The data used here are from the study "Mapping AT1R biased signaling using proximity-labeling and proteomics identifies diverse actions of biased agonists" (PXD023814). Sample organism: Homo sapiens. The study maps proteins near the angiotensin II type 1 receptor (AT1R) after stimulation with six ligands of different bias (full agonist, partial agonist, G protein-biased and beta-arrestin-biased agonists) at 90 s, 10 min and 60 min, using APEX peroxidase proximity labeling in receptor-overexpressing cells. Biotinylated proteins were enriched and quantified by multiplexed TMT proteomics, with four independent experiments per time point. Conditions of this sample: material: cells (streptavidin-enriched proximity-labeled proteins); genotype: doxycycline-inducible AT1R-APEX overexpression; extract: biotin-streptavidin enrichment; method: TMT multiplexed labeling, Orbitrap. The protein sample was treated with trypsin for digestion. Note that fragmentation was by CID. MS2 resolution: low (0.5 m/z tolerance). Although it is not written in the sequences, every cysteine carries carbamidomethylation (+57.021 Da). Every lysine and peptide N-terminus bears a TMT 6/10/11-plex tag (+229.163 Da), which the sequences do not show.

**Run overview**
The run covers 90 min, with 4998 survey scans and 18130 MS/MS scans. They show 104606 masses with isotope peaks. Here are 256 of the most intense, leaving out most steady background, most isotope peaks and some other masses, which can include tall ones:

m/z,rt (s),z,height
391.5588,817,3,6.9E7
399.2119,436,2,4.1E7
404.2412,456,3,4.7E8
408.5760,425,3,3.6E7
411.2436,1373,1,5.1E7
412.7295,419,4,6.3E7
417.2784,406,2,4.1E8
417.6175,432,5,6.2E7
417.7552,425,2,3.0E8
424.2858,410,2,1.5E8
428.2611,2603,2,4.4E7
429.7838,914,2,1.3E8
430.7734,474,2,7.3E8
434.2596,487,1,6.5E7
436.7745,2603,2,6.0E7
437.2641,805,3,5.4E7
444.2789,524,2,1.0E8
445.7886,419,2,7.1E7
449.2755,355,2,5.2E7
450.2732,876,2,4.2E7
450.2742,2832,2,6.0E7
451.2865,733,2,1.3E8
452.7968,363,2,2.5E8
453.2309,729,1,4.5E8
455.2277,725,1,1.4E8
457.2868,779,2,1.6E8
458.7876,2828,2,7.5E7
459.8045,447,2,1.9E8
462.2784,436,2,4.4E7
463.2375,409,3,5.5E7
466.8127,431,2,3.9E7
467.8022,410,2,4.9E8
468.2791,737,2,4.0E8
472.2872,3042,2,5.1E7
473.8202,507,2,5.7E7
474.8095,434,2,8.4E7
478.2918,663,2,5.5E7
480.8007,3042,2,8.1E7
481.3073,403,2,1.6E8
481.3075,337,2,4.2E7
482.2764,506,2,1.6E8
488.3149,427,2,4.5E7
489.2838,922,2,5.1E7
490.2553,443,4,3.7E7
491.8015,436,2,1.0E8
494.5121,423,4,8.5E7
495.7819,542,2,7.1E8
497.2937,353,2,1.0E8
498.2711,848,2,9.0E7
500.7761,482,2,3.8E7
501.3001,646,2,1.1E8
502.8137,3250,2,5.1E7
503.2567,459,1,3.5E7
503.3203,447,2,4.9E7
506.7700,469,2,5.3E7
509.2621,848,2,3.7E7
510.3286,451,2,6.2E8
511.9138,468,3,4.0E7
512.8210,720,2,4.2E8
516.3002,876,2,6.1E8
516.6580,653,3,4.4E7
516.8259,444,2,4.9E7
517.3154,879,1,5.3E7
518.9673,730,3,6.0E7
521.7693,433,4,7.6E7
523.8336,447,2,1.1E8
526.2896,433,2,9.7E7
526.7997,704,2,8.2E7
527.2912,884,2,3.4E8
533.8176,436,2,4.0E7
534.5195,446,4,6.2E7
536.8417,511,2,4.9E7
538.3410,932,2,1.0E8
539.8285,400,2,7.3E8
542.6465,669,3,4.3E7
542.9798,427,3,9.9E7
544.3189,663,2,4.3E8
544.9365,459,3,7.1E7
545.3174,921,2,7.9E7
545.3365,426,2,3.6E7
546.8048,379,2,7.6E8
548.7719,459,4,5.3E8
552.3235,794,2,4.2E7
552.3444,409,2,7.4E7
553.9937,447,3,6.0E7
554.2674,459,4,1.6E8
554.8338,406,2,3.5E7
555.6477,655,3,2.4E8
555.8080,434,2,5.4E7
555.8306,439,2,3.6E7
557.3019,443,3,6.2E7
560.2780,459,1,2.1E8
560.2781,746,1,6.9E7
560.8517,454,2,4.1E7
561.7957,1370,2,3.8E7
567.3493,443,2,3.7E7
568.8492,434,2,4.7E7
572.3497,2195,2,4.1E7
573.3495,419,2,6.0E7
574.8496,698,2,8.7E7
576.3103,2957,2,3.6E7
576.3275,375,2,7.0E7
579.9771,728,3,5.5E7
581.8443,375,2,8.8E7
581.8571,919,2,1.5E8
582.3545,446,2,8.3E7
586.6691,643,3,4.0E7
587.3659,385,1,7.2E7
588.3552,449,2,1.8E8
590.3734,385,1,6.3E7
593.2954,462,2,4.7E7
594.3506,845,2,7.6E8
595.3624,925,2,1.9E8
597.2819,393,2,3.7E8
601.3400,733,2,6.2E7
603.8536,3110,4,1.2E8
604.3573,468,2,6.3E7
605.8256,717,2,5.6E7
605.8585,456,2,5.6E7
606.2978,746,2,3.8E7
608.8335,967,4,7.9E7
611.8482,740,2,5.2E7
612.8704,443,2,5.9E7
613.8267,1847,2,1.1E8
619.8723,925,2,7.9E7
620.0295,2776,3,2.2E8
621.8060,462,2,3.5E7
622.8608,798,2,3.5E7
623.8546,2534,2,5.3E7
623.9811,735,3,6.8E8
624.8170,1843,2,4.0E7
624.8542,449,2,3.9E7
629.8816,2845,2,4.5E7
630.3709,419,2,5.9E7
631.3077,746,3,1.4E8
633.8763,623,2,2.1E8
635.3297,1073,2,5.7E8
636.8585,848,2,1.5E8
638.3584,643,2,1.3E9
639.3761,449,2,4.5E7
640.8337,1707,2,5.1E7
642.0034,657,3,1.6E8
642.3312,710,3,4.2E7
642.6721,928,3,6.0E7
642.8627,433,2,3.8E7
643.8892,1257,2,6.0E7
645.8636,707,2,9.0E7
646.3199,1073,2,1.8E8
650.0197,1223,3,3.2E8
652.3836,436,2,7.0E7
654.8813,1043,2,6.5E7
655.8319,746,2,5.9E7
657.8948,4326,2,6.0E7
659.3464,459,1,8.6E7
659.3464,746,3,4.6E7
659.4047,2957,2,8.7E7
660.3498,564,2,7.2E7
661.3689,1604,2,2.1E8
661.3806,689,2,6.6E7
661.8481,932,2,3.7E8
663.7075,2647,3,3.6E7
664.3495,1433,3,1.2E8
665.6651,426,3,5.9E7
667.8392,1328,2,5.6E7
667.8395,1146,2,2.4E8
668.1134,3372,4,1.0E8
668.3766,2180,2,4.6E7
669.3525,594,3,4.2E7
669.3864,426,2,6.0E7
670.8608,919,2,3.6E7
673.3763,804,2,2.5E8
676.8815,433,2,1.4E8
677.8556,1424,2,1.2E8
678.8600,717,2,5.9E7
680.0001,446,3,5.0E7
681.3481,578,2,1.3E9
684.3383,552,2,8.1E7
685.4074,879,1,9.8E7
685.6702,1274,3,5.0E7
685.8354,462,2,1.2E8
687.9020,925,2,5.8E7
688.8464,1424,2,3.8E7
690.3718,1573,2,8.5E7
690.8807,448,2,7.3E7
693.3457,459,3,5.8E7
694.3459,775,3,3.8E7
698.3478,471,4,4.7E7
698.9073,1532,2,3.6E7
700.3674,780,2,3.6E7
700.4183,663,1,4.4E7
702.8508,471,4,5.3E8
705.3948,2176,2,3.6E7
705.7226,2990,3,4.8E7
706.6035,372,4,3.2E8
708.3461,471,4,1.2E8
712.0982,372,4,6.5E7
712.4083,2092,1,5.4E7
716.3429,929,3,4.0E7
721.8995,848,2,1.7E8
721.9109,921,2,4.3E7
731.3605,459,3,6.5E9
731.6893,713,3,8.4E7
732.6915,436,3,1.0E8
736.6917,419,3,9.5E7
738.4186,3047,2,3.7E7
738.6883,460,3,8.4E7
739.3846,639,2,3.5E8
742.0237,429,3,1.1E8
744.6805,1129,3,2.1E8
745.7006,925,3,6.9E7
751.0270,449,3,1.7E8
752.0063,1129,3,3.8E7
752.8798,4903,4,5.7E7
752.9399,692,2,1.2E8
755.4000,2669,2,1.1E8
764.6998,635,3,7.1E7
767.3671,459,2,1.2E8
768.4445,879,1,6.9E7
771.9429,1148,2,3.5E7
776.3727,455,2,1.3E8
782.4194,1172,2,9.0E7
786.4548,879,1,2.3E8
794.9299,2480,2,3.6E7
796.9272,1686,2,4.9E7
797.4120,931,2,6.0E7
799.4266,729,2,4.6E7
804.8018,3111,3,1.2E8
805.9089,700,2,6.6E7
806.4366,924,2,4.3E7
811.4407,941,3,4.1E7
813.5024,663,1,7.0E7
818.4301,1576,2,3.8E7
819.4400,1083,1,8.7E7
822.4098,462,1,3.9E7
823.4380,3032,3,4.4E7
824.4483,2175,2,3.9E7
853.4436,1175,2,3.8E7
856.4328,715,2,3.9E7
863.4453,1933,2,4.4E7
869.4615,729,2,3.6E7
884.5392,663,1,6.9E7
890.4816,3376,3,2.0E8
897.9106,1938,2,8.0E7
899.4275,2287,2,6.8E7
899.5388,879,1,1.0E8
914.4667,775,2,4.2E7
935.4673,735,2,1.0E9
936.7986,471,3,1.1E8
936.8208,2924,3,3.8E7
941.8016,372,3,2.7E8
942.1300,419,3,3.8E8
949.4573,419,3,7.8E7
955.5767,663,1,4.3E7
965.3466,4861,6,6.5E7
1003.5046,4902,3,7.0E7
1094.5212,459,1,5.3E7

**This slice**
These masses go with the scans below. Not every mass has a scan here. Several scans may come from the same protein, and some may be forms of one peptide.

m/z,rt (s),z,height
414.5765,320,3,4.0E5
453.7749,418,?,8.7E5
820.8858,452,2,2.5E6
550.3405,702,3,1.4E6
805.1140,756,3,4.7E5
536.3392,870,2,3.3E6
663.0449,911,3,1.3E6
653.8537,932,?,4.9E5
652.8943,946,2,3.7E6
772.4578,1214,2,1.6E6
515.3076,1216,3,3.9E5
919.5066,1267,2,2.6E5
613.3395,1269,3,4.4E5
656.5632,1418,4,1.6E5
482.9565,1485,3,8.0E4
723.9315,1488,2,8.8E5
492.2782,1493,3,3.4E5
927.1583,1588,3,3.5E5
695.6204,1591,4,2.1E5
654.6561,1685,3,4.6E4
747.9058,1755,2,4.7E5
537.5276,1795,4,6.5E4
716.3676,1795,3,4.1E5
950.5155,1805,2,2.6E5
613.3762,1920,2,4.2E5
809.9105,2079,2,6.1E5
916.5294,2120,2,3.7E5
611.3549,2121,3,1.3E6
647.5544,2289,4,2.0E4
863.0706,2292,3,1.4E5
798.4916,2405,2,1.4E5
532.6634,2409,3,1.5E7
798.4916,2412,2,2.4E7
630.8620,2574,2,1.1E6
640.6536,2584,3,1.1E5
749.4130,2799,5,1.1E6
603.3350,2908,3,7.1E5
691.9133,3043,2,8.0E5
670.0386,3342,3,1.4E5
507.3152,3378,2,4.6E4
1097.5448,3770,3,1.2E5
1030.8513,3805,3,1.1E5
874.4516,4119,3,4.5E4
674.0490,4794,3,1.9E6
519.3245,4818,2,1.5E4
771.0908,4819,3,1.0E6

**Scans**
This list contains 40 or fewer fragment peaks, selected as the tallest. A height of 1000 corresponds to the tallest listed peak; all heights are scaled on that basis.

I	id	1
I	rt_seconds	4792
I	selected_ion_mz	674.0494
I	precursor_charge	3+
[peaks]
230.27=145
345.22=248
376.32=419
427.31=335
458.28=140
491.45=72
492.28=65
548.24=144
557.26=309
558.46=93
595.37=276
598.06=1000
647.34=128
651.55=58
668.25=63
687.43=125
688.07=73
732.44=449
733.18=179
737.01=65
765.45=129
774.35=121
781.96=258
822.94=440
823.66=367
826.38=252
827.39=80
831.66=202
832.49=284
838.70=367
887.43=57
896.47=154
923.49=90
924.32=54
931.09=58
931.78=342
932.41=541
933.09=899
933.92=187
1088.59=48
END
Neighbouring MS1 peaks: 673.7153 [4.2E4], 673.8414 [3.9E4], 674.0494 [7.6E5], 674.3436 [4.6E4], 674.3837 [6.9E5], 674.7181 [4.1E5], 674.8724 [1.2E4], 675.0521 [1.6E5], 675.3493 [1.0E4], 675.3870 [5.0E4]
Peak identities: none made
Proposed sequence: unknown

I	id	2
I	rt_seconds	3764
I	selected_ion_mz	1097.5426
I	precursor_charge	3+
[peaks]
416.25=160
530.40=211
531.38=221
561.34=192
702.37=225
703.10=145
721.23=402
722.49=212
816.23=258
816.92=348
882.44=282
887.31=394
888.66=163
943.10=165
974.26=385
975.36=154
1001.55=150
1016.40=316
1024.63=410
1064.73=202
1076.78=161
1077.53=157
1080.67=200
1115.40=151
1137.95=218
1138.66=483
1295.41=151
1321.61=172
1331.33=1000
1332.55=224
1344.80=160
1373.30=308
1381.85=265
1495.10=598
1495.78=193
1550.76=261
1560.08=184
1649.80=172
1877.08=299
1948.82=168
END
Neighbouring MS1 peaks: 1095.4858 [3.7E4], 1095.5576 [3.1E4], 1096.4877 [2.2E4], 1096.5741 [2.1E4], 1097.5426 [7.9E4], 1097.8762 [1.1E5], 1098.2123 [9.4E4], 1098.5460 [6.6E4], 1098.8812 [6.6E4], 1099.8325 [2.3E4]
Peak identities:
1495.10 b_27++
1024.63 b_18++
721.23 b_4
887.31 y_8
974.26 b_7 or b_17++
1016.40 y_9
816.23 b_14-H2O++
702.37 y_6
531.38 b_8++
1137.95 b_20++
530.40 y_4
561.34 b_3
1321.61 b_24-H2O++
1649.80 b_14
416.25 y_3
1344.80 y_12
1115.40 y_10 or y_21++
1295.41 b_23++
703.10 b_4-H2O
Proposed sequence: EAMCPGVSGEDSSLLLATQVEGQATNLQR
Conf.: highly likely, 90%
Not ruled out: none
Protein: Junction plakoglobin (JUP, P14923)

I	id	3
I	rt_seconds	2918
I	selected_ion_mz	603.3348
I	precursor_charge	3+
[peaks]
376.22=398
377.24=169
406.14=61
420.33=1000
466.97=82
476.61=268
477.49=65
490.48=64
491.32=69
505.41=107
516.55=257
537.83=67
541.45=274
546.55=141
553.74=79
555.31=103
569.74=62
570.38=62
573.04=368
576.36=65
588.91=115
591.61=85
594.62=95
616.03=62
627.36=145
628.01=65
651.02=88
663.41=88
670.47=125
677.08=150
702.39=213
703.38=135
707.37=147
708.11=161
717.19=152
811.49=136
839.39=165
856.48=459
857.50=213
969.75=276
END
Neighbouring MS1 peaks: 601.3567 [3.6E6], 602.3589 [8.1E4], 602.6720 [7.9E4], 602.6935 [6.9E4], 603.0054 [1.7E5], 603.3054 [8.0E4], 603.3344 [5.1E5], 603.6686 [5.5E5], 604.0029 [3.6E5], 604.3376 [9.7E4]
Peak identities:
420.33 b_5++
856.48 y_8
541.45 b_12+++
702.39 b_4
857.50 y_8 iso1
839.39 b_5
677.08 b_10++
627.36 b_9++
811.49 b_12++ or a_5
670.47 y_6
505.41 b_7++
555.31 y_5
553.74 y_10++
569.74 b_8++
Proposed sequence: VFPEHIGEDVLRPA
Conf.: almost certain, 99%
Not ruled out: none
Protein: KIF-binding protein (KIFBP, Q96EK5)

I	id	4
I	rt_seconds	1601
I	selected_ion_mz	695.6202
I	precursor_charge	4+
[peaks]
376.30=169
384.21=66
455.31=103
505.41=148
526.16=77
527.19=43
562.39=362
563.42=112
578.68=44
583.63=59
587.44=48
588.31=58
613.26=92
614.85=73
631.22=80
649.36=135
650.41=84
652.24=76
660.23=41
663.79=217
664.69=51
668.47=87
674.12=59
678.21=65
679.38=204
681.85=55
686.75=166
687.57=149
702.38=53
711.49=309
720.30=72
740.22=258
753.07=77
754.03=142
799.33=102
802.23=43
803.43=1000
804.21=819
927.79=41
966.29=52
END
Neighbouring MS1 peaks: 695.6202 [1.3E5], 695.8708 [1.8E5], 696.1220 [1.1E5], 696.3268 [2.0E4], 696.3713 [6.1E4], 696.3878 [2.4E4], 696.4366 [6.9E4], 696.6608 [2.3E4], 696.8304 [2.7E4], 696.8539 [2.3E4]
Peak identities:
803.43 b_13++
562.39 y_3
376.30 y_1
505.41 y_2
754.03 b_12++
649.36 y_4
563.42 y_3 iso1
720.30 y_5
702.38 y_5-H2O
Proposed sequence: LTIHAENPDSQAVPSAAGAASGEK
Conf.: highly likely, 90%
Not ruled out: none
Protein: Multiple PDZ domain protein (MPDZ, O75970)

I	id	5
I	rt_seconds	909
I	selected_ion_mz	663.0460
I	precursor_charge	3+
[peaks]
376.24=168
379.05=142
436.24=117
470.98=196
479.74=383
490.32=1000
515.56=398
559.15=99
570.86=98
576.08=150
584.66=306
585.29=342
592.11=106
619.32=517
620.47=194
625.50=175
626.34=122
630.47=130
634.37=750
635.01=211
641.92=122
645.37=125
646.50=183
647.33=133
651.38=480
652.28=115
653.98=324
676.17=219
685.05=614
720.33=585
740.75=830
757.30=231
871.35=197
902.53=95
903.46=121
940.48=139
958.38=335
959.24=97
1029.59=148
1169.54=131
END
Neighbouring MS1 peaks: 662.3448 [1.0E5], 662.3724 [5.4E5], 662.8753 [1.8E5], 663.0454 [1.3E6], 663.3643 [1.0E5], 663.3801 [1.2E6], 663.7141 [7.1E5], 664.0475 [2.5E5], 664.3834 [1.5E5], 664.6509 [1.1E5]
Peak identities:
490.32 y_2
634.37 b_10++
685.05 b_11++
720.33 y_4
619.32 y_3
515.56 y_7++
479.74 b_7++
585.29 b_9++
958.38 b_7
757.30 b_5
871.35 b_6
620.47 y_3 iso1
625.50 b_10-H2O++
376.24 y_1
1029.59 y_7
940.48 b_7-H2O
436.24 b_6++
559.15 y_8++
959.24 b_7 iso1
Proposed sequence: TQAQVNSPIVTENK
Conf.: almost certain, 99%
Not ruled out: none
Protein: Rho GTPase-activating protein 32 (ARHGAP32, A7KAX9)

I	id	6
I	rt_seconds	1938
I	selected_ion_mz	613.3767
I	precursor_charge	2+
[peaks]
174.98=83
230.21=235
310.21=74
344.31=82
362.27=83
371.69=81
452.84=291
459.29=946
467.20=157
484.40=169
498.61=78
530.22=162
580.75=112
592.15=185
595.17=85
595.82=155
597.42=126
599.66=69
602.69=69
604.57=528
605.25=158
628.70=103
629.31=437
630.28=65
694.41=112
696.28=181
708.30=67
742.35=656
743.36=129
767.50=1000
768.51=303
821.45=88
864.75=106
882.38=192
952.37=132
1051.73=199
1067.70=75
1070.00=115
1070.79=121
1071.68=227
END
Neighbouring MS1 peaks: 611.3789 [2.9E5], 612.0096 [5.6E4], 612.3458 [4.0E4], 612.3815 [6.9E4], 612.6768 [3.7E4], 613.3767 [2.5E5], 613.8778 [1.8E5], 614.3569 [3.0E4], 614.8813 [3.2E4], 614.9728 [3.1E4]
Peak identities:
767.50 y_7
459.29 b_2
742.35 b_5
604.57 p-H2O++
629.31 b_4
768.51 y_7 iso1
1051.73 b_8
882.38 y_8
696.28 y_6
484.40 y_4
530.22 b_3
467.20 y_4-NH3
952.37 b_7
743.36 b_5 iso1
597.42 y_5
821.45 b_6-H2O
174.98 y_1
344.31 b_1
630.28 b_4 iso1
Proposed sequence: NDAVLPLVR
Conf.: almost certain, 99%
Not ruled out: none
Protein: Ras GTPase-activating protein 2 (RASA2, Q15283)

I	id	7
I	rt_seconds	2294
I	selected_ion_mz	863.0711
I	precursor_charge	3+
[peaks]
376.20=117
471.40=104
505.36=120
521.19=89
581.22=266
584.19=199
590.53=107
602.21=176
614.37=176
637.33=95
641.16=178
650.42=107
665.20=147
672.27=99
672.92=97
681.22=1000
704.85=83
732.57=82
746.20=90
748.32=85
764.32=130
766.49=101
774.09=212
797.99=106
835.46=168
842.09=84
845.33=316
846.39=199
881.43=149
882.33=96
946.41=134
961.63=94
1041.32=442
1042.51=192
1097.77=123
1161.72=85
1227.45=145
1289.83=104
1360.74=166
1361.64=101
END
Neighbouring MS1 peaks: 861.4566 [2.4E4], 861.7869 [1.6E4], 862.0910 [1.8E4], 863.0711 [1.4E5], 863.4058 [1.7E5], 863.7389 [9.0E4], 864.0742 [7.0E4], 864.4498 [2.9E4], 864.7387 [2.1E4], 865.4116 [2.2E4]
Peak identities:
681.22 b_10++
1041.32 y_6
845.33 b_12-H2O++
581.22 b_8++
774.09 b_11++
614.37 y_7++
1360.74 b_10
881.43 y_5
665.20 y_3
1227.45 y_7
946.41 b_6
764.32 y_10++
505.36 y_2
376.20 y_1
1361.64 b_10 iso1
766.49 y_4
882.33 y_5 iso1
521.19 y_6++
1161.72 b_8
748.32 y_4-H2O
704.85 y_9-H2O++
Proposed sequence: SICLDQNTQAWCDTCEK
Conf.: almost certain, 99%
Not ruled out: none
Protein: PAN2-PAN3 deadenylation complex catalytic subunit PAN2 (PAN2, Q504Q3)

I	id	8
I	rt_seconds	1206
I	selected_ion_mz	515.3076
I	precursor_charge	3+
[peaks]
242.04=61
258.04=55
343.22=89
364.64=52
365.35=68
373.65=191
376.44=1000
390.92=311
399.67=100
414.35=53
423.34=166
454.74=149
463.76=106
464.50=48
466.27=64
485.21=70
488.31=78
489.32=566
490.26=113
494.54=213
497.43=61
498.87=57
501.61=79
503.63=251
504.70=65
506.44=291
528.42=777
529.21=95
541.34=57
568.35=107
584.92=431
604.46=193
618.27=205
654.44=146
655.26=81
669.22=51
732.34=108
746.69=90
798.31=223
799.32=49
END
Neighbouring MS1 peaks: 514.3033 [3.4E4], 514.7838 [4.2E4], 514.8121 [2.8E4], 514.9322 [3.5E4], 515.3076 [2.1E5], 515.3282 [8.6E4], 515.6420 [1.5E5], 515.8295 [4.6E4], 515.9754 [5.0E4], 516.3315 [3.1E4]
Peak identities:
376.44 y_1
528.42 b_7++
489.32 y_2
584.92 b_8++
390.92 b_5-H2O++
798.31 b_5
618.27 y_3
373.65 y_4++
454.74 b_6-H2O++
490.26 y_2 iso1
568.35 b_3
463.76 b_6++
399.67 b_5++
343.22 b_1
669.22 b_4
799.32 b_5 iso1
Proposed sequence: LPQTEQELK
Conf.: almost certain, 99%
Not ruled out: none
Protein: Structural maintenance of chromosomes protein 4 (SMC4, Q9NTJ3)

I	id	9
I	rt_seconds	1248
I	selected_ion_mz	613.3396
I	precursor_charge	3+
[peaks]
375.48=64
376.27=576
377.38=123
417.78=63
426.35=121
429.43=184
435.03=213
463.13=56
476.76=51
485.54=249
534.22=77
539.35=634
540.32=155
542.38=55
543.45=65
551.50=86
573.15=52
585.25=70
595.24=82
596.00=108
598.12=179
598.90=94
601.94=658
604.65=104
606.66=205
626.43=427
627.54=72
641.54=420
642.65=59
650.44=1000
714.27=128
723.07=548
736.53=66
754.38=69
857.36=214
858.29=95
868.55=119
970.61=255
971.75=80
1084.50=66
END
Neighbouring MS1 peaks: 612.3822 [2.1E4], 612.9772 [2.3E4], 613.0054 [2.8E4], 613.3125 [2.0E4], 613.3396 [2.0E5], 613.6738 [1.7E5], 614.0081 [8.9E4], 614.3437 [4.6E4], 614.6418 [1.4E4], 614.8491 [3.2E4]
Peak identities:
650.44 b_10++
539.35 y_2
376.27 y_1
723.07 b_11-H2O++
626.43 y_3
641.54 b_10-H2O++
970.61 b_7
435.03 y_5++
429.43 b_6++
598.12 b_9-H2O++
540.32 y_2 iso1
377.38 y_1 iso1
868.55 y_5
971.75 b_7 iso1
627.54 y_3 iso1
754.38 y_4
1084.50 b_8
736.53 y_4-H2O
476.76 b_7-H2O++
Proposed sequence: IAAENELNQSYK
Conf.: almost certain, 99%
Not ruled out: none
Protein: Importin-8 (IPO8, O15397)

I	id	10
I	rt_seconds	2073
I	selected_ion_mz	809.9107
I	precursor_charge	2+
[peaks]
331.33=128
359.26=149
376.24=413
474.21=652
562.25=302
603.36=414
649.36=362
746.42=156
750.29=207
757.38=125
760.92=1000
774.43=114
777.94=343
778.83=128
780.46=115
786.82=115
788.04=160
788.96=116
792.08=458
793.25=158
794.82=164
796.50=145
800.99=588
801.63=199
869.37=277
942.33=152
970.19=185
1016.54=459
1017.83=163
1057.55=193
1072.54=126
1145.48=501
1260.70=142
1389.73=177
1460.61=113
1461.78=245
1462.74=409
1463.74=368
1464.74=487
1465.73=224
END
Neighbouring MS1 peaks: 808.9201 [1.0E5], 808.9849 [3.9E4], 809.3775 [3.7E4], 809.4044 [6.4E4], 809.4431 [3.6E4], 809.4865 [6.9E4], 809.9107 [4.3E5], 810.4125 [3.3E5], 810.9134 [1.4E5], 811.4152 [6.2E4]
Peak identities:
474.21 b_2
800.99 p-H2O++
1145.48 y_7
1016.54 y_6
603.36 b_3
376.24 y_1
649.36 y_3
562.25 y_2
869.37 y_5
750.29 b_4
1057.55 b_7
970.19 b_6
942.33 a_6
359.26 b_1
1260.70 y_8
331.33 a_1
Proposed sequence: EDEFGYSWK
Conf.: almost certain, 99%
Not ruled out: none
Protein: Multiple PDZ domain protein (MPDZ, O75970)

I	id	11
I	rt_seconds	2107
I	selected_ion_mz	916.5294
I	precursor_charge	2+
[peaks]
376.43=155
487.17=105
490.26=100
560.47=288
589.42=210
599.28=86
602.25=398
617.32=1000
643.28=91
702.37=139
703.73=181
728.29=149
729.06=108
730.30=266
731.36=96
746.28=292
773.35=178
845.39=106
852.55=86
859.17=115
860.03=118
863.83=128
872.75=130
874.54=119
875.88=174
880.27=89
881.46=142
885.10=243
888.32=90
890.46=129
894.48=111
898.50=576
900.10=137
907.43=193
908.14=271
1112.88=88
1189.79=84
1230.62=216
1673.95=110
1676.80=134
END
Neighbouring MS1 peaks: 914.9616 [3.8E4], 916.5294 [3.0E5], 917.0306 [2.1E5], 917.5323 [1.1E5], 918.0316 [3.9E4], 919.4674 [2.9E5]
Peak identities:
602.25 b_4
1230.62 y_9
589.42 y_3
907.43 p-H2O++
773.35 y_5
376.43 y_1
702.37 y_4
874.54 y_6
859.17 b_6
487.17 b_3
490.26 y_2
Proposed sequence: SVADEQVTAIVNK
Conf.: almost certain, 99%
Not ruled out: none
Protein: Junctophilin-1 (JPH1, Q9HDC5)

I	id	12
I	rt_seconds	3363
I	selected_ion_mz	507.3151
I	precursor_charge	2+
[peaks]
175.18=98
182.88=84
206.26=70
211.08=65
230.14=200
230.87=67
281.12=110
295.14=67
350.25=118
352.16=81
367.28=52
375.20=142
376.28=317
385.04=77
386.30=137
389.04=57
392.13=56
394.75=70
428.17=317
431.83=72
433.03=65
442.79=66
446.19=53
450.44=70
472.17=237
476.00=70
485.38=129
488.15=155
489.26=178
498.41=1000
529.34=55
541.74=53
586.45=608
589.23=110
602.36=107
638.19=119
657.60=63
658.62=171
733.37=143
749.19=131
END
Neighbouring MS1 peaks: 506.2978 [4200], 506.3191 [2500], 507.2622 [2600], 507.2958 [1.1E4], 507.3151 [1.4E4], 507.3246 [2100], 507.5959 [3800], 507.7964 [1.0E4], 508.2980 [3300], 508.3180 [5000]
Peak identities: none made
Proposed sequence: not identified

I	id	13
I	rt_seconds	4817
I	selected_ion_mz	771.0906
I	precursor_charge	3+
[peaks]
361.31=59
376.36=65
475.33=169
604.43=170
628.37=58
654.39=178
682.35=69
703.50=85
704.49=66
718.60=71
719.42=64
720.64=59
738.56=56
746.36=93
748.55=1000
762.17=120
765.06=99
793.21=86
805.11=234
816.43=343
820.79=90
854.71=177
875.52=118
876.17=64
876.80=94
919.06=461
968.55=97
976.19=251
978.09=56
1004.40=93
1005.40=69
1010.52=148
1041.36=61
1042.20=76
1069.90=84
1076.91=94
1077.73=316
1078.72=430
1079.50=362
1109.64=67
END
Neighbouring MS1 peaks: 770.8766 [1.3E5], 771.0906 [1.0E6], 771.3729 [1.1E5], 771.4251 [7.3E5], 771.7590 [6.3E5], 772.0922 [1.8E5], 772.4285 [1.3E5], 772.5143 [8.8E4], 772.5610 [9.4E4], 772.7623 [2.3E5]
Peak identities:
748.55 b_12++
919.06 b_15++
816.43 y_5
976.19 y_16++
805.11 b_13++
654.39 y_10++
854.71 b_14++
604.43 y_3
475.33 y_2
1010.52 y_7
875.52 b_6
765.06 p-H2O+++
968.55 b_16++
746.36 b_5
1004.40 b_7
703.50 y_4
1005.40 b_7 iso1
1109.64 y_8
376.36 y_1
876.17 y_14++
361.31 b_1
Proposed sequence: MSINAEEVVVGDLVEVK + a sodium ion in place of a proton (+21.982 Da) (site open)
Conf.: highly likely, 90%
Not ruled out: none
Protein: Sodium/potassium-transporting ATPase subunit alpha-1 (ATP1A1, P05023)

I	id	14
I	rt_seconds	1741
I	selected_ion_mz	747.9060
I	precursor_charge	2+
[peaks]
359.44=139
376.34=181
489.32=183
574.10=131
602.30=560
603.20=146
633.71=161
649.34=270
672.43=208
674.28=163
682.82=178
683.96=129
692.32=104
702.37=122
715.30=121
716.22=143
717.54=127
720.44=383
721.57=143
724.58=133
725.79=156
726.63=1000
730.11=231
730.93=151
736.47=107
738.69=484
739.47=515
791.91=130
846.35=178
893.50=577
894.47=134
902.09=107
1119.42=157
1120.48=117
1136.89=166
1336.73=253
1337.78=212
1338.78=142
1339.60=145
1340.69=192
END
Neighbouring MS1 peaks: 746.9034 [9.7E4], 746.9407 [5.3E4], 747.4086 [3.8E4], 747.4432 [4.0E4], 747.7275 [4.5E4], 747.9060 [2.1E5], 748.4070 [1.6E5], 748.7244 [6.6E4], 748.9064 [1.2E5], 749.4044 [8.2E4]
Peak identities:
893.50 y_5
602.30 b_3
738.69 p-H2O++
649.34 y_3
489.32 y_2
376.34 y_1
846.35 b_5
1119.42 b_7
603.20 b_3 iso1
894.47 y_5 iso1
715.30 b_4
1120.48 b_7 iso1
Proposed sequence: EQDLMCIK
Conf.: almost certain, 99%
Not ruled out: none
Protein: Kelch-like protein 9 (KLHL9, Q9P2J3) (or a close relative)

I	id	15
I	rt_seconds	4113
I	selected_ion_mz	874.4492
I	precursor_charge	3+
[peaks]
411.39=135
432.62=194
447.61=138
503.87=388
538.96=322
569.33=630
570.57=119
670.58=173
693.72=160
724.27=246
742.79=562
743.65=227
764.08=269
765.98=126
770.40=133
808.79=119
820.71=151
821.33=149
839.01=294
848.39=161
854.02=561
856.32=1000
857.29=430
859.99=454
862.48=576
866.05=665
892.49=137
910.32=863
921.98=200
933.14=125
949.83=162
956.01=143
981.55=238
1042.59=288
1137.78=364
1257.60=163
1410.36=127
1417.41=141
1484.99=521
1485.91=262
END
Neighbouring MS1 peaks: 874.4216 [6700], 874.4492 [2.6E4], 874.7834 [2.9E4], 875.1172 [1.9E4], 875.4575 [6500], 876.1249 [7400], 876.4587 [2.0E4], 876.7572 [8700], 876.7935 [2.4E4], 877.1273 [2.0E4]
Peak identities:
856.32 b_14++
910.32 y_8
569.33 b_9++
742.79 y_13++
1484.99 y_13
503.87 b_8++
764.08 b_12++
1485.91 y_13 iso1
724.27 b_5
981.55 y_9
949.83 y_17++
820.71 b_13++
821.33 b_6
892.49 b_7 or y_8-H2O
411.39 b_6++
808.79 y_14++
Proposed sequence: HGN[+0.9840]GQPANMPEYNAPALLELVR
Conf.: more likely than not, 80%
Not ruled out: HGNGQ[+0.9840]PANMPEYNAPALLELVR (less likely, 5%)
Too few site-determining ions to place the modification firmly.
Protein: Angiomotin-like protein 1 (AMOTL1, Q8IY63)

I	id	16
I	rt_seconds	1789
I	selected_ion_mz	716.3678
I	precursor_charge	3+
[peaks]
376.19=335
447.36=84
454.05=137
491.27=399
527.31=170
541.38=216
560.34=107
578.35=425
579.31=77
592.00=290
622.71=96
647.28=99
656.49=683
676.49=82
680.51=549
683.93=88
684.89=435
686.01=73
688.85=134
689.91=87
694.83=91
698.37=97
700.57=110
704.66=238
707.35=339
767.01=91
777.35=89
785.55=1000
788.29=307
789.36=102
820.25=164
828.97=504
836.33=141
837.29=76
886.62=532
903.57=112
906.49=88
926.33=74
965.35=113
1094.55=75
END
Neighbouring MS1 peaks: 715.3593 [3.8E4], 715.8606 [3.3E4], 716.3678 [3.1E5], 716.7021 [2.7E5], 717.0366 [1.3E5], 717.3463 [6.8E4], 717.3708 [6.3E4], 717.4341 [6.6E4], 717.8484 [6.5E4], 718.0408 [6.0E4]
Peak identities:
785.55 b_11++
656.49 b_9++
886.62 b_13++
828.97 b_12++
578.35 y_3
491.27 y_2
707.35 y_4
376.19 y_1
592.00 b_8++
527.31 b_7++
836.33 y_5
454.05 b_6++
965.35 y_6
560.34 y_3-H2O
647.28 b_9-H2O++
777.35 b_5
906.49 b_6
579.31 y_3 iso1
837.29 y_5 iso1
1094.55 y_7
Proposed sequence: HTPLVEFEEEESDK
Conf.: almost certain, 99%
Not ruled out: none
Protein: Methylcrotonoyl-CoA carboxylase subunit alpha, mitochondrial (MCCC1, Q96RQ3)

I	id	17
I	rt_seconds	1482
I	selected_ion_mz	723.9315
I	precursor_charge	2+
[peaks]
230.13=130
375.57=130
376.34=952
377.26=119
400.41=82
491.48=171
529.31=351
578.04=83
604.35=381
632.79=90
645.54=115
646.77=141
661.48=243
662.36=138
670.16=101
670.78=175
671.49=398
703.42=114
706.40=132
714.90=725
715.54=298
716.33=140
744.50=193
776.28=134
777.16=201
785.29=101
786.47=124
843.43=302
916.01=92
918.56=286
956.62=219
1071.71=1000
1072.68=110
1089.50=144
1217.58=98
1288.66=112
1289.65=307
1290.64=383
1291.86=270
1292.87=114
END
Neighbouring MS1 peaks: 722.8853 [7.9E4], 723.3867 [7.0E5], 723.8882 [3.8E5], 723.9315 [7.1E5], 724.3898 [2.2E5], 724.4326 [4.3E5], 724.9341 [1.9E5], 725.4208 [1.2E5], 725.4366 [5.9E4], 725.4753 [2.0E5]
Peak identities:
1071.71 b_8
376.34 y_1
714.90 p-H2O++
604.35 y_3
529.31 b_3
843.43 b_6
918.56 y_6
956.62 b_7
744.50 b_5
491.48 y_2
377.26 y_1 iso1
703.42 y_4
1072.68 b_8 iso1
400.41 b_2
Proposed sequence: GLESQVLDK
Conf.: almost certain, 99%
Not ruled out: none
Protein: Centrosomal protein of 97 kDa (CEP97, Q8IW35)

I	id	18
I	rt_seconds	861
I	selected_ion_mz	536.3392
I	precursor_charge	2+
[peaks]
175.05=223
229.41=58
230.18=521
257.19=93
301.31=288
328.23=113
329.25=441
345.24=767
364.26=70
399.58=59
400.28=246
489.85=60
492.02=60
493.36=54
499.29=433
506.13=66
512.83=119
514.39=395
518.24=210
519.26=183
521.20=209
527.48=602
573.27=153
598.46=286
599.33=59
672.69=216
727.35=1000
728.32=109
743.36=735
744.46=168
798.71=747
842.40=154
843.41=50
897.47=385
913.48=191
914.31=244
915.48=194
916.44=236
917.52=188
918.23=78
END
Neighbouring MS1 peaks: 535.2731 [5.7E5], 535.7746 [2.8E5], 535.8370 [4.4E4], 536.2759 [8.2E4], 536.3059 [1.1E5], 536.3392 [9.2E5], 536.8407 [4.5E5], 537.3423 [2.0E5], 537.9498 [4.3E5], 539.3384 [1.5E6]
Peak identities:
727.35 b_5
345.24 y_3
798.71 b_6
743.36 y_7
527.48 p-H2O++
329.25 b_1
499.29 b_3
897.47 b_7
301.31 a_1
598.46 b_4
400.28 b_2
175.05 y_1
744.46 y_7 iso1
573.27 y_5
728.32 b_5 iso1
257.19 y_2-NH3
599.33 b_4 iso1
Proposed sequence: VAVVEAVR
Conf.: almost certain, 99%
Not ruled out: none
Protein: Biotin--protein ligase (HLCS, P50747)

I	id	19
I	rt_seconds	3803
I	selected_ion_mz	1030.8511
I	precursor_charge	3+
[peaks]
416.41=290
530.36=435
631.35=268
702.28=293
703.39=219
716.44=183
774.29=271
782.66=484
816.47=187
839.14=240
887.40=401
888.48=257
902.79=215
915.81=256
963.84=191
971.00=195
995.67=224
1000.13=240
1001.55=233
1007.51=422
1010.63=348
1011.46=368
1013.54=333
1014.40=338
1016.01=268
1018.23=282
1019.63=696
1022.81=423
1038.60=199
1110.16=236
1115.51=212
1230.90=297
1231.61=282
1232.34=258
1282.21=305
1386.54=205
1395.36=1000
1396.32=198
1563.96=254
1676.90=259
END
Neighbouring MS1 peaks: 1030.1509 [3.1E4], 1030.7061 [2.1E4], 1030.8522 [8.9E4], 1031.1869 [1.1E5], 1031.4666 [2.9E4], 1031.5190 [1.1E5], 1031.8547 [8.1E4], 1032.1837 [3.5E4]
Against scan 2, this peptide measures about 200.07 Da lighter. Shared peaks include that scan's y_3, y_4, y_6 and y_8.
Peak identities:
530.36 y_4
1022.81 y_19++
887.40 y_8
1013.54 y_19-H2O++
1230.90 b_22++
702.28 y_6
416.41 y_3
1231.61 b_10-H2O
774.29 b_5
631.35 y_5
888.48 y_8 iso1
1115.51 y_10
Proposed sequence: MCPGVSGEDSSLLLATQVEGQATNLQR
Conf.: highly likely, 90%
Not ruled out: none
Protein: Junction plakoglobin (JUP, P14923)

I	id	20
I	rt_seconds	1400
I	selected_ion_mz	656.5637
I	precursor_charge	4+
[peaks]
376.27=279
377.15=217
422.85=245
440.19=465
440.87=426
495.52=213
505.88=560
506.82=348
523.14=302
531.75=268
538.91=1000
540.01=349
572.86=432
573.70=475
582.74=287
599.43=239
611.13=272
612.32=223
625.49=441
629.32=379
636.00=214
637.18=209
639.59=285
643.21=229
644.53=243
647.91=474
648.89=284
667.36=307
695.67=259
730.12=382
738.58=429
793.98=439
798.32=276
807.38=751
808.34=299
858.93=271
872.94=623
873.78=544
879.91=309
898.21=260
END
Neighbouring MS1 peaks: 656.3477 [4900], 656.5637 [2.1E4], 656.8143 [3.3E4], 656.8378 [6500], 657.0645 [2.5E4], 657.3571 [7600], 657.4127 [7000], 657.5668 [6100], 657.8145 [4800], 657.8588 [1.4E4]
Peak identities:
807.38 b_12++
872.94 b_13++
667.36 y_3
376.27 y_1
798.32 b_12-H2O++
858.93 y_12++
Proposed sequence: TSEDNMTHMVTHMPDQYK
Conf.: almost certain, 99%
Not ruled out: none
Protein: Rho GTPase-activating protein 21 (ARHGAP21, Q5T5U3)

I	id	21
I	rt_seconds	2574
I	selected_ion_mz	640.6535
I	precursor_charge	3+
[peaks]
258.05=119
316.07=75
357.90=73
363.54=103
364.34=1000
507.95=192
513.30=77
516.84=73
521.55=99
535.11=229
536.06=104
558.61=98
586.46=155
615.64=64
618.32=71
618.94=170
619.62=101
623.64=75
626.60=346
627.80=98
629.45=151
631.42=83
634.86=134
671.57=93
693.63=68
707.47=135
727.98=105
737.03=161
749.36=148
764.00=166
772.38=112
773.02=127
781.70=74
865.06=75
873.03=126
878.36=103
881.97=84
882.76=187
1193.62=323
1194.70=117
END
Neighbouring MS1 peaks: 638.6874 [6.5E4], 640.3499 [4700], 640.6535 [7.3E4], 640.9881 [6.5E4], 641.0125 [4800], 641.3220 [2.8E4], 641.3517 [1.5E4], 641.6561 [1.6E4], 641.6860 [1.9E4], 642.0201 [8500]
Peak identities:
364.34 b_4++
1193.62 y_10
535.11 y_5
737.03 b_10++
586.46 b_7++
749.36 y_7
634.86 p-H2O+++
258.05 b_2++
1194.70 y_10 iso1
772.38 b_11++ or y_13-H2O++
727.98 b_10-H2O++
536.06 y_5 iso1
878.36 y_8
521.55 y_13+++ or b_6++
781.70 y_13++
693.63 b_9++
Proposed sequence: ERPDWEETLSAMAR
Conf.: almost certain, 99%
Not ruled out: none
Protein: Rho GTPase-activating protein 32 (ARHGAP32, A7KAX9)

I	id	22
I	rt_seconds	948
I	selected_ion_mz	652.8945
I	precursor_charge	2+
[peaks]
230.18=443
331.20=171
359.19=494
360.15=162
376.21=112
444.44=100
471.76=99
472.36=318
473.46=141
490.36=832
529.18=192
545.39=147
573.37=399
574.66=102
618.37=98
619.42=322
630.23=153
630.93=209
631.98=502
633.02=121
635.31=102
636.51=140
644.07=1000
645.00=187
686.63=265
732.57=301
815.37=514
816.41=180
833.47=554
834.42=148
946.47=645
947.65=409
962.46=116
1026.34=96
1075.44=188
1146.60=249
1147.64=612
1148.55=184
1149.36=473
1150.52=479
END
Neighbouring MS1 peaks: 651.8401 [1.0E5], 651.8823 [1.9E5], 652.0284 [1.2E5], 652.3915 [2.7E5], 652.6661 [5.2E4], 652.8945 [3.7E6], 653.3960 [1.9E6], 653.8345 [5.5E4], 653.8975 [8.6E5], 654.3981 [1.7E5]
Peak identities:
644.07 p-H2O++
490.36 y_2
946.47 y_6
833.47 y_5
815.37 b_5
359.19 b_1
947.65 y_6 iso1
573.37 b_3
619.42 y_3
472.36 b_2
732.57 y_4
686.63 b_4
816.41 b_5 iso1
331.20 a_1
360.15 b_1 iso1
834.42 y_5 iso1
545.39 a_3
376.21 y_1
444.44 a_2
Proposed sequence: EITLENK
Conf.: almost certain, 99%
Not ruled out: none
Protein: Ubiquitin-like-conjugating enzyme ATG3 (ATG3, Q9NT62)

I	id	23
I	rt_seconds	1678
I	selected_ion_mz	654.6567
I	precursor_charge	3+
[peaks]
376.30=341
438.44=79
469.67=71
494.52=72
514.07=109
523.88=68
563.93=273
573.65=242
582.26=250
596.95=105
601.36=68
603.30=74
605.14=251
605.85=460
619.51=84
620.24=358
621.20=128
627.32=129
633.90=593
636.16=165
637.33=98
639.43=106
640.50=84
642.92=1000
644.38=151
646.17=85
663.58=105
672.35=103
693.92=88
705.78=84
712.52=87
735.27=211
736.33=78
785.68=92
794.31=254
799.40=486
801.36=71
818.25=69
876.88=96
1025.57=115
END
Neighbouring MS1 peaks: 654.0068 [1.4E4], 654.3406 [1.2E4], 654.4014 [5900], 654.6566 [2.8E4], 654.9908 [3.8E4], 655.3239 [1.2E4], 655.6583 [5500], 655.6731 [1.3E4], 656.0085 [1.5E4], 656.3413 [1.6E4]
Peak identities:
799.40 b_4
620.24 y_3
376.30 y_1
563.93 b_7++
794.31 b_11++
582.26 y_8++
735.27 y_4
621.20 y_3 iso1
1025.57 b_6
639.43 b_3
785.68 y_11++
736.33 y_4 iso1
603.30 y_3-NH3
469.67 y_6++
Proposed sequence: YVFCPETTDDEK
Conf.: almost certain, 99%
Not ruled out: none
Protein: Rab5 GDP/GTP exchange factor (RABGEF1, Q9UJ41)

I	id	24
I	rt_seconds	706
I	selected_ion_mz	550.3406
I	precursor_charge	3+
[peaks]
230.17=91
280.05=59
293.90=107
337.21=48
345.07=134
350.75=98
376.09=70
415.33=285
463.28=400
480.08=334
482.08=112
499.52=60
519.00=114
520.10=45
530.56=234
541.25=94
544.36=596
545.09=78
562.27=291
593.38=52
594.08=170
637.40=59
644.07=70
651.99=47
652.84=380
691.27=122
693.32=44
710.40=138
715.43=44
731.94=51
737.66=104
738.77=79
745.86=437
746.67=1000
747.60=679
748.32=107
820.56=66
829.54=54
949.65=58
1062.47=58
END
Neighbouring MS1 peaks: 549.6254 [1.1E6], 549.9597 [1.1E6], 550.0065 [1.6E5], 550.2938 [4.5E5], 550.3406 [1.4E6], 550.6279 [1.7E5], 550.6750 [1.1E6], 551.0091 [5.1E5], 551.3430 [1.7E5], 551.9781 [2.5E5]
Peak identities:
463.28 y_2
480.08 b_4++
562.27 y_3
415.33 b_3++
594.08 b_6++
691.27 y_4
350.75 b_2++
376.09 y_1
820.56 y_5
637.40 b_7++
1062.47 y_7
949.65 y_6
829.54 b_3
337.21 y_4-H2O++
Proposed sequence: KLEEEVSK
Conf.: almost certain, 99%
Not ruled out: none
Protein: RB1-inducible coiled-coil protein 1 (RB1CC1, Q8TDY2) (or a close relative)

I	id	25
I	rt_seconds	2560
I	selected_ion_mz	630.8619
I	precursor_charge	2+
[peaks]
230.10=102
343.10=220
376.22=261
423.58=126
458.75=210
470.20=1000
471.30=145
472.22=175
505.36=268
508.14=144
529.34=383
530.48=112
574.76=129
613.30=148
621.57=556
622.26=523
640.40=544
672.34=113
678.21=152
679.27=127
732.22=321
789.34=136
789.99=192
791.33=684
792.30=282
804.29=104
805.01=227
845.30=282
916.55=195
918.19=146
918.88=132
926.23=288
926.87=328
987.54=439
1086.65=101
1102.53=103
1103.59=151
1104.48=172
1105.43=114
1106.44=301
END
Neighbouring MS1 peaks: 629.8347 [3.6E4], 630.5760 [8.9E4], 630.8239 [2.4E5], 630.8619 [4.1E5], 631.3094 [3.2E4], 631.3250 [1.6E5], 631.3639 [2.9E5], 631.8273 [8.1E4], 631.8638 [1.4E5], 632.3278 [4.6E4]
Peak identities:
621.57 p-H2O++
987.54 b_7
529.34 y_5
732.22 b_4
845.30 b_5
343.10 b_1
916.55 b_6
472.22 b_2
918.19 y_8
789.34 y_7
530.48 y_5 iso1
1086.65 b_8
Proposed sequence: LEMELAAVR
Conf.: almost certain, 99%
Not ruled out: none
Protein: Angiomotin-like protein 1 (AMOTL1, Q8IY63)

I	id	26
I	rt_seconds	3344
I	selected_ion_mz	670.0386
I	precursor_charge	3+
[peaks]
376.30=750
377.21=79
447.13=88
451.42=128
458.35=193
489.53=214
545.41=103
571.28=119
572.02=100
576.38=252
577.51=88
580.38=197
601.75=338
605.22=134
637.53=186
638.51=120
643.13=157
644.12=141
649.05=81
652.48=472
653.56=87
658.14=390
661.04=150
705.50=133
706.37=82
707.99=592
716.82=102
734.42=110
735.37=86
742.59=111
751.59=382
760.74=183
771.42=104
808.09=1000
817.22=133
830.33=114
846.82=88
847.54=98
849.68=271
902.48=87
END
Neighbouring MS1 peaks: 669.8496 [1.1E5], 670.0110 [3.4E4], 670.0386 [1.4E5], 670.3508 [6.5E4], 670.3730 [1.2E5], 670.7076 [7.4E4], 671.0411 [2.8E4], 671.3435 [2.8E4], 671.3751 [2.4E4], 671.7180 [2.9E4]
Peak identities:
808.09 b_12-H2O++
376.30 y_1
707.99 b_10-H2O++
652.48 b_9++
751.59 b_11-H2O++
601.75 b_8++
576.38 y_3
489.53 y_2
705.50 y_4
571.28 b_3-H2O
545.41 b_7++
716.82 b_10++
577.51 y_3 iso1
377.21 y_1 iso1
Proposed sequence: ETELQMQLTESLK
Conf.: almost certain, 99%
Not ruled out: none
Protein: FK506-binding protein 15 (FKBP15, Q5T1M5)

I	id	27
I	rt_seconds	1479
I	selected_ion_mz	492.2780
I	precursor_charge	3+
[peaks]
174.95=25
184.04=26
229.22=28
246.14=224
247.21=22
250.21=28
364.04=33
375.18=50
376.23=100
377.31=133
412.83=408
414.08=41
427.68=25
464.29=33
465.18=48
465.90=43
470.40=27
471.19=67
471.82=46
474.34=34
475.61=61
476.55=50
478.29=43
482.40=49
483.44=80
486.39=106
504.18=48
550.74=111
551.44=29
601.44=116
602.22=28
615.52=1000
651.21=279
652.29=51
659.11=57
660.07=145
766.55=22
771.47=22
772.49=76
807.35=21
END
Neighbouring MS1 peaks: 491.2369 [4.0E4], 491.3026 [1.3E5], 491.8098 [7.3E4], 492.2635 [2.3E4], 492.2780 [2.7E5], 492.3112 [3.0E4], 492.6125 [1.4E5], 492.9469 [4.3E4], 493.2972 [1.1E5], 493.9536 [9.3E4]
Peak identities:
615.52 b_8++
412.83 b_5++
651.21 y_5
246.14 y_2
550.74 b_7++
652.29 y_5 iso1
375.18 y_3
504.18 y_4
174.95 y_1
Proposed sequence: LRPLDFEEAR
Conf.: almost certain, 99%
Not ruled out: none
Protein: KIF-binding protein (KIFBP, Q96EK5)

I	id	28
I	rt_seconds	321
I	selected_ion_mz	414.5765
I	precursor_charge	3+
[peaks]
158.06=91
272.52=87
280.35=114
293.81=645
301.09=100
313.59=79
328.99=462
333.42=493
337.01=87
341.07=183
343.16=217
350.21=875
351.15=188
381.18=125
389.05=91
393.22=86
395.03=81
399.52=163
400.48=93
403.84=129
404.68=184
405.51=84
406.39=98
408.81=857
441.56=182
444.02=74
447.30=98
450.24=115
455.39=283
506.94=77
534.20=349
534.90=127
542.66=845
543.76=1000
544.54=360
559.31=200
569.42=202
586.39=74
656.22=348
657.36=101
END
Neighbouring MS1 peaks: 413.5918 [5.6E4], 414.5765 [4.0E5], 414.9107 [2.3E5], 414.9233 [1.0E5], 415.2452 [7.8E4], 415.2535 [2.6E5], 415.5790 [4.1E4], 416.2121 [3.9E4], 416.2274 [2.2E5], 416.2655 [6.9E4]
Peak identities:
408.81 p-H2O+++
293.81 b_3++
333.42 y_3 or b_4-H2O++
328.99 y_6++
534.20 b_8++
656.22 y_6
455.39 b_6++
343.16 b_1
569.42 b_3-NH3
559.31 y_5
450.24 y_8++
280.35 y_5++
657.36 y_6 iso1
586.39 b_3
Proposed sequence: ISRPPEASR
Conf.: almost certain, 99%
Not ruled out: none
Protein: UPF0606 protein KIAA1549 (KIAA1549, Q9HCM3)

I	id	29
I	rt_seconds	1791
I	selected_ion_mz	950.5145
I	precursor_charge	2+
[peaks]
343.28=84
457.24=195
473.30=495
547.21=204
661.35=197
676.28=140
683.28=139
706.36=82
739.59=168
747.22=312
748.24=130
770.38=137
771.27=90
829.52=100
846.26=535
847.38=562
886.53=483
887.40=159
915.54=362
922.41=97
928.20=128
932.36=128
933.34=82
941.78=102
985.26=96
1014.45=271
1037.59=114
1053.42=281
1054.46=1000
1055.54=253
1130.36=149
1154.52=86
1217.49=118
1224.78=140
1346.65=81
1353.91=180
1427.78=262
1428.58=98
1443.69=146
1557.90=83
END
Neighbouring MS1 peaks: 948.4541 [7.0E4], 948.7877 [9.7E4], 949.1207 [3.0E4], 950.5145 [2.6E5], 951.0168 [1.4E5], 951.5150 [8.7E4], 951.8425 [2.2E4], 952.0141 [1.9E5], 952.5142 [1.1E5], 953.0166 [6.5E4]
Peak identities:
847.38 y_5
473.30 y_2
1053.42 b_8
1427.78 b_11
457.24 b_2
1130.36 y_8
1443.69 y_11
683.28 b_4
770.38 b_5
1217.49 y_9
941.78 p-H2O++
829.52 y_5-H2O
1154.52 b_9
343.28 b_1
1557.90 y_12
1346.65 y_10
Proposed sequence: INPESPADTCIPK
Conf.: almost certain, 99%
Not ruled out: none
Protein: Tyrosine-protein phosphatase non-receptor type 3 (PTPN3, P26045)

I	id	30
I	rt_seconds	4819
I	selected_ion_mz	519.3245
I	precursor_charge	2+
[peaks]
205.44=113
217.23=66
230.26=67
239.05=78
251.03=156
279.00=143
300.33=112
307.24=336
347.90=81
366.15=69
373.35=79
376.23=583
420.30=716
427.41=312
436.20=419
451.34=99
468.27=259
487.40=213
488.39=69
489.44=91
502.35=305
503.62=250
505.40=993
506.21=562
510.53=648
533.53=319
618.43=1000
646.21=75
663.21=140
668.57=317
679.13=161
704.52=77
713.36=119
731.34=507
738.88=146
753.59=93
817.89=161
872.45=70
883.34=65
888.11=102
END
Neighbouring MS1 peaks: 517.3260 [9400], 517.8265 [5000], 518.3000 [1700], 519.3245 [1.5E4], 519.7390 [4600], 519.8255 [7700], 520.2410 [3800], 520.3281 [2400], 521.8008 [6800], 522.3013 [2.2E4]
Peak identities: none made
Proposed sequence: none found

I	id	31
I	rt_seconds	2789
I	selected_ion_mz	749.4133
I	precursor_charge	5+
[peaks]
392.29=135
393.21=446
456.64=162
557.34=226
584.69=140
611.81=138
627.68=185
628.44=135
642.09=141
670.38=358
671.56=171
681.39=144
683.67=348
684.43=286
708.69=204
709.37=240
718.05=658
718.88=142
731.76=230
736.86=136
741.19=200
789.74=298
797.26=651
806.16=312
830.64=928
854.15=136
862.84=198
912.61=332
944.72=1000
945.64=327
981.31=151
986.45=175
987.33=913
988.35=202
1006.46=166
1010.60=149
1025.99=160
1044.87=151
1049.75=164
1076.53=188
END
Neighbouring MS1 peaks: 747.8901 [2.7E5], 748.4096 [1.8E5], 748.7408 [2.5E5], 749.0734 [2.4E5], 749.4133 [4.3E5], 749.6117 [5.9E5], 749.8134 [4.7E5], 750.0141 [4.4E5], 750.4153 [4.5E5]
Peak identities:
944.72 y_21+++
830.64 b_16+++
718.05 y_17+++
797.26 b_10++
393.21 y_7++
670.38 b_4
912.61 b_6
557.34 b_3
862.84 y_13++ or b_17+++
1076.53 y_17++
671.56 b_4 iso1
1049.75 b_22+++
854.15 y_13-H2O++
Proposed sequence: QAQILEPKPEPSLEIKPEQDGMEHVGR
Conf.: highly likely, 90%
Not ruled out: none
Protein: Biotin--protein ligase (HLCS, P50747)

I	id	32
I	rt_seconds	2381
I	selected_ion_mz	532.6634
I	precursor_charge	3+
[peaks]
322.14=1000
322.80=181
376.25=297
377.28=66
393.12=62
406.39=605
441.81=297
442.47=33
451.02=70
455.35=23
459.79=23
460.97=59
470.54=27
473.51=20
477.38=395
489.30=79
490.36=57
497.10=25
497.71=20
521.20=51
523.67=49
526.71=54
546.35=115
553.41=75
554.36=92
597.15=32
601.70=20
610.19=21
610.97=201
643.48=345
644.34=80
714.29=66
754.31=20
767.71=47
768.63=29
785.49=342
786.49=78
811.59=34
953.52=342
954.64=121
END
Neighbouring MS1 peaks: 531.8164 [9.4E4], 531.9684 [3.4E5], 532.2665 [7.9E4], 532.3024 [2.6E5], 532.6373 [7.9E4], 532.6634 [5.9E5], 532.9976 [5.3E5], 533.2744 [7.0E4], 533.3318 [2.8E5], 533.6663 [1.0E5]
Peak identities:
322.14 y_4++
406.39 y_6++
477.38 b_7++
643.48 y_4
785.49 b_5
953.52 b_7
441.81 y_7++ or b_6++
376.25 y_1
610.97 b_10++
954.64 b_7 iso1
546.35 y_3
554.36 b_9++
644.34 y_4 iso1
489.30 y_2
786.49 b_5 iso1
377.28 y_1 iso1
811.59 y_6
Proposed sequence: IIEEAPAPGIK
Conf.: almost certain, 99%
Not ruled out: none
Protein: Methylcrotonoyl-CoA carboxylase subunit alpha, mitochondrial (MCCC1, Q96RQ3)

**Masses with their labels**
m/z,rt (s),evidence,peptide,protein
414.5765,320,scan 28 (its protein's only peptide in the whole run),ISRPPEASR,KIAA1549 (rests on one peptide)
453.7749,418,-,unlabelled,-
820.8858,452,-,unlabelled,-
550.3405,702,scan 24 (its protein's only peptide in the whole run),KLEEEVSK,RB1CC1 (or a close relative) (rests on one peptide)
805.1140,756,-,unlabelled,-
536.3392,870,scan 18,VAVVEAVR,HLCS
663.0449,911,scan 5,TQAQVNSPIVTENK,ARHGAP32
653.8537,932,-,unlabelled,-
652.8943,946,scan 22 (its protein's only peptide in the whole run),EITLENK,ATG3 (rests on one peptide)
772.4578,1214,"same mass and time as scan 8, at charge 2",LPQTEQELK,SMC4
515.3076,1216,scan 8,LPQTEQELK,SMC4
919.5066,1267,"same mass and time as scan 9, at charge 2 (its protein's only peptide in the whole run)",IAAENELNQSYK,IPO8 (rests on one peptide)
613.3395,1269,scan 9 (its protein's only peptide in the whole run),IAAENELNQSYK,IPO8 (rests on one peptide)
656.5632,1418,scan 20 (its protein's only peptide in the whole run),TSEDNMTHMVTHMPDQYK,ARHGAP21 (rests on one peptide)
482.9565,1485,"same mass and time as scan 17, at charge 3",GLESQVLDK,CEP97
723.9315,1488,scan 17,GLESQVLDK,CEP97
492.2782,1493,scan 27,LRPLDFEEAR,KIFBP
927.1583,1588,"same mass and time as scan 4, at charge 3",LTIHAENPDSQAVPSAAGAASGEK,MPDZ
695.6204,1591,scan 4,LTIHAENPDSQAVPSAAGAASGEK,MPDZ
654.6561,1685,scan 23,YVFCPETTDDEK,RABGEF1
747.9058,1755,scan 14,EQDLMCIK,KLHL9 (or a close relative)
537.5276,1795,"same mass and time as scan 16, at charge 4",HTPLVEFEEEESDK,MCCC1
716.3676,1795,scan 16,HTPLVEFEEEESDK,MCCC1
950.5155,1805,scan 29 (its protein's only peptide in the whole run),INPESPADTCIPK,PTPN3 (rests on one peptide)
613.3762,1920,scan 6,NDAVLPLVR,RASA2
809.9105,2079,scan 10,EDEFGYSWK,MPDZ
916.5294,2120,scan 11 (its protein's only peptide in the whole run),SVADEQVTAIVNK,JPH1 (rests on one peptide)
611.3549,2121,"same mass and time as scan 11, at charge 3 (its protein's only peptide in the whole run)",SVADEQVTAIVNK,JPH1 (rests on one peptide)
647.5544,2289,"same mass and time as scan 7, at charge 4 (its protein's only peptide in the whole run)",SICLDQNTQAWCDTCEK,PAN2 (rests on one peptide)
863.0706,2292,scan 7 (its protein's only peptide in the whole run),SICLDQNTQAWCDTCEK,PAN2 (rests on one peptide)
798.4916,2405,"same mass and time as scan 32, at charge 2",IIEEAPAPGIK,MCCC1
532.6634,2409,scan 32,IIEEAPAPGIK,MCCC1
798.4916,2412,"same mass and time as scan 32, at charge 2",IIEEAPAPGIK,MCCC1
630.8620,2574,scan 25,LEMELAAVR,AMOTL1
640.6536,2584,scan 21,ERPDWEETLSAMAR,ARHGAP32
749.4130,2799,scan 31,QAQILEPKPEPSLEIKPEQDGMEHVGR,HLCS
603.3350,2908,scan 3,VFPEHIGEDVLRPA,KIFBP
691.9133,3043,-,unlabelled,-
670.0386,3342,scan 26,ETELQMQLTESLK,FKBP15
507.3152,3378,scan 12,unlabelled,-
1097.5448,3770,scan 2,EAMCPGVSGEDSSLLLATQVEGQATNLQR,JUP
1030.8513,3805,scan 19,MCPGVSGEDSSLLLATQVEGQATNLQR,JUP
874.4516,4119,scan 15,HGN[+0.9840]GQPANMPEYNAPALLELVR (site uncertain),AMOTL1
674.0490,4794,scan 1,unlabelled,-
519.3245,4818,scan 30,unlabelled,-
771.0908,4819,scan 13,"MSINAEEVVVGDLVEVK plus a sodium ion in place of a proton (+21.982 Da), site not determined",ATP1A1

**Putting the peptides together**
- Scans 2 and 19: 2 peptides of Junction plakoglobin (JUP, P14923). These scans cover residues 87-115 of its 745 residues.
- Scans 3 and 27: 2 peptides of KIF-binding protein (KIFBP, Q96EK5). These scans cover residues 384-393 and 530-543 of its 621 residues.
- Scans 4 and 10: 2 peptides of Multiple PDZ domain protein (MPDZ, O75970). These scans cover residues 1327-1335 and 1558-1581 of its 2070 residues.
- Scans 5 and 21: 2 peptides of Rho GTPase-activating protein 32 (ARHGAP32, A7KAX9). These scans cover residues 64-77 and 607-620 of its 2087 residues.
- Scans 15 and 25: 2 peptides of Angiomotin-like protein 1 (AMOTL1, Q8IY63). These scans cover residues 560-568 and 650-671 of its 956 residues.
- Scans 16 and 32: 2 peptides of Methylcrotonoyl-CoA carboxylase subunit alpha, mitochondrial (MCCC1, Q96RQ3). These scans cover residues 285-295 and 708-721 of its 725 residues.
- Scans 18 and 31: 2 peptides of Biotin--protein ligase (HLCS, P50747). These scans cover residues 37-63 and 547-554 of its 726 residues.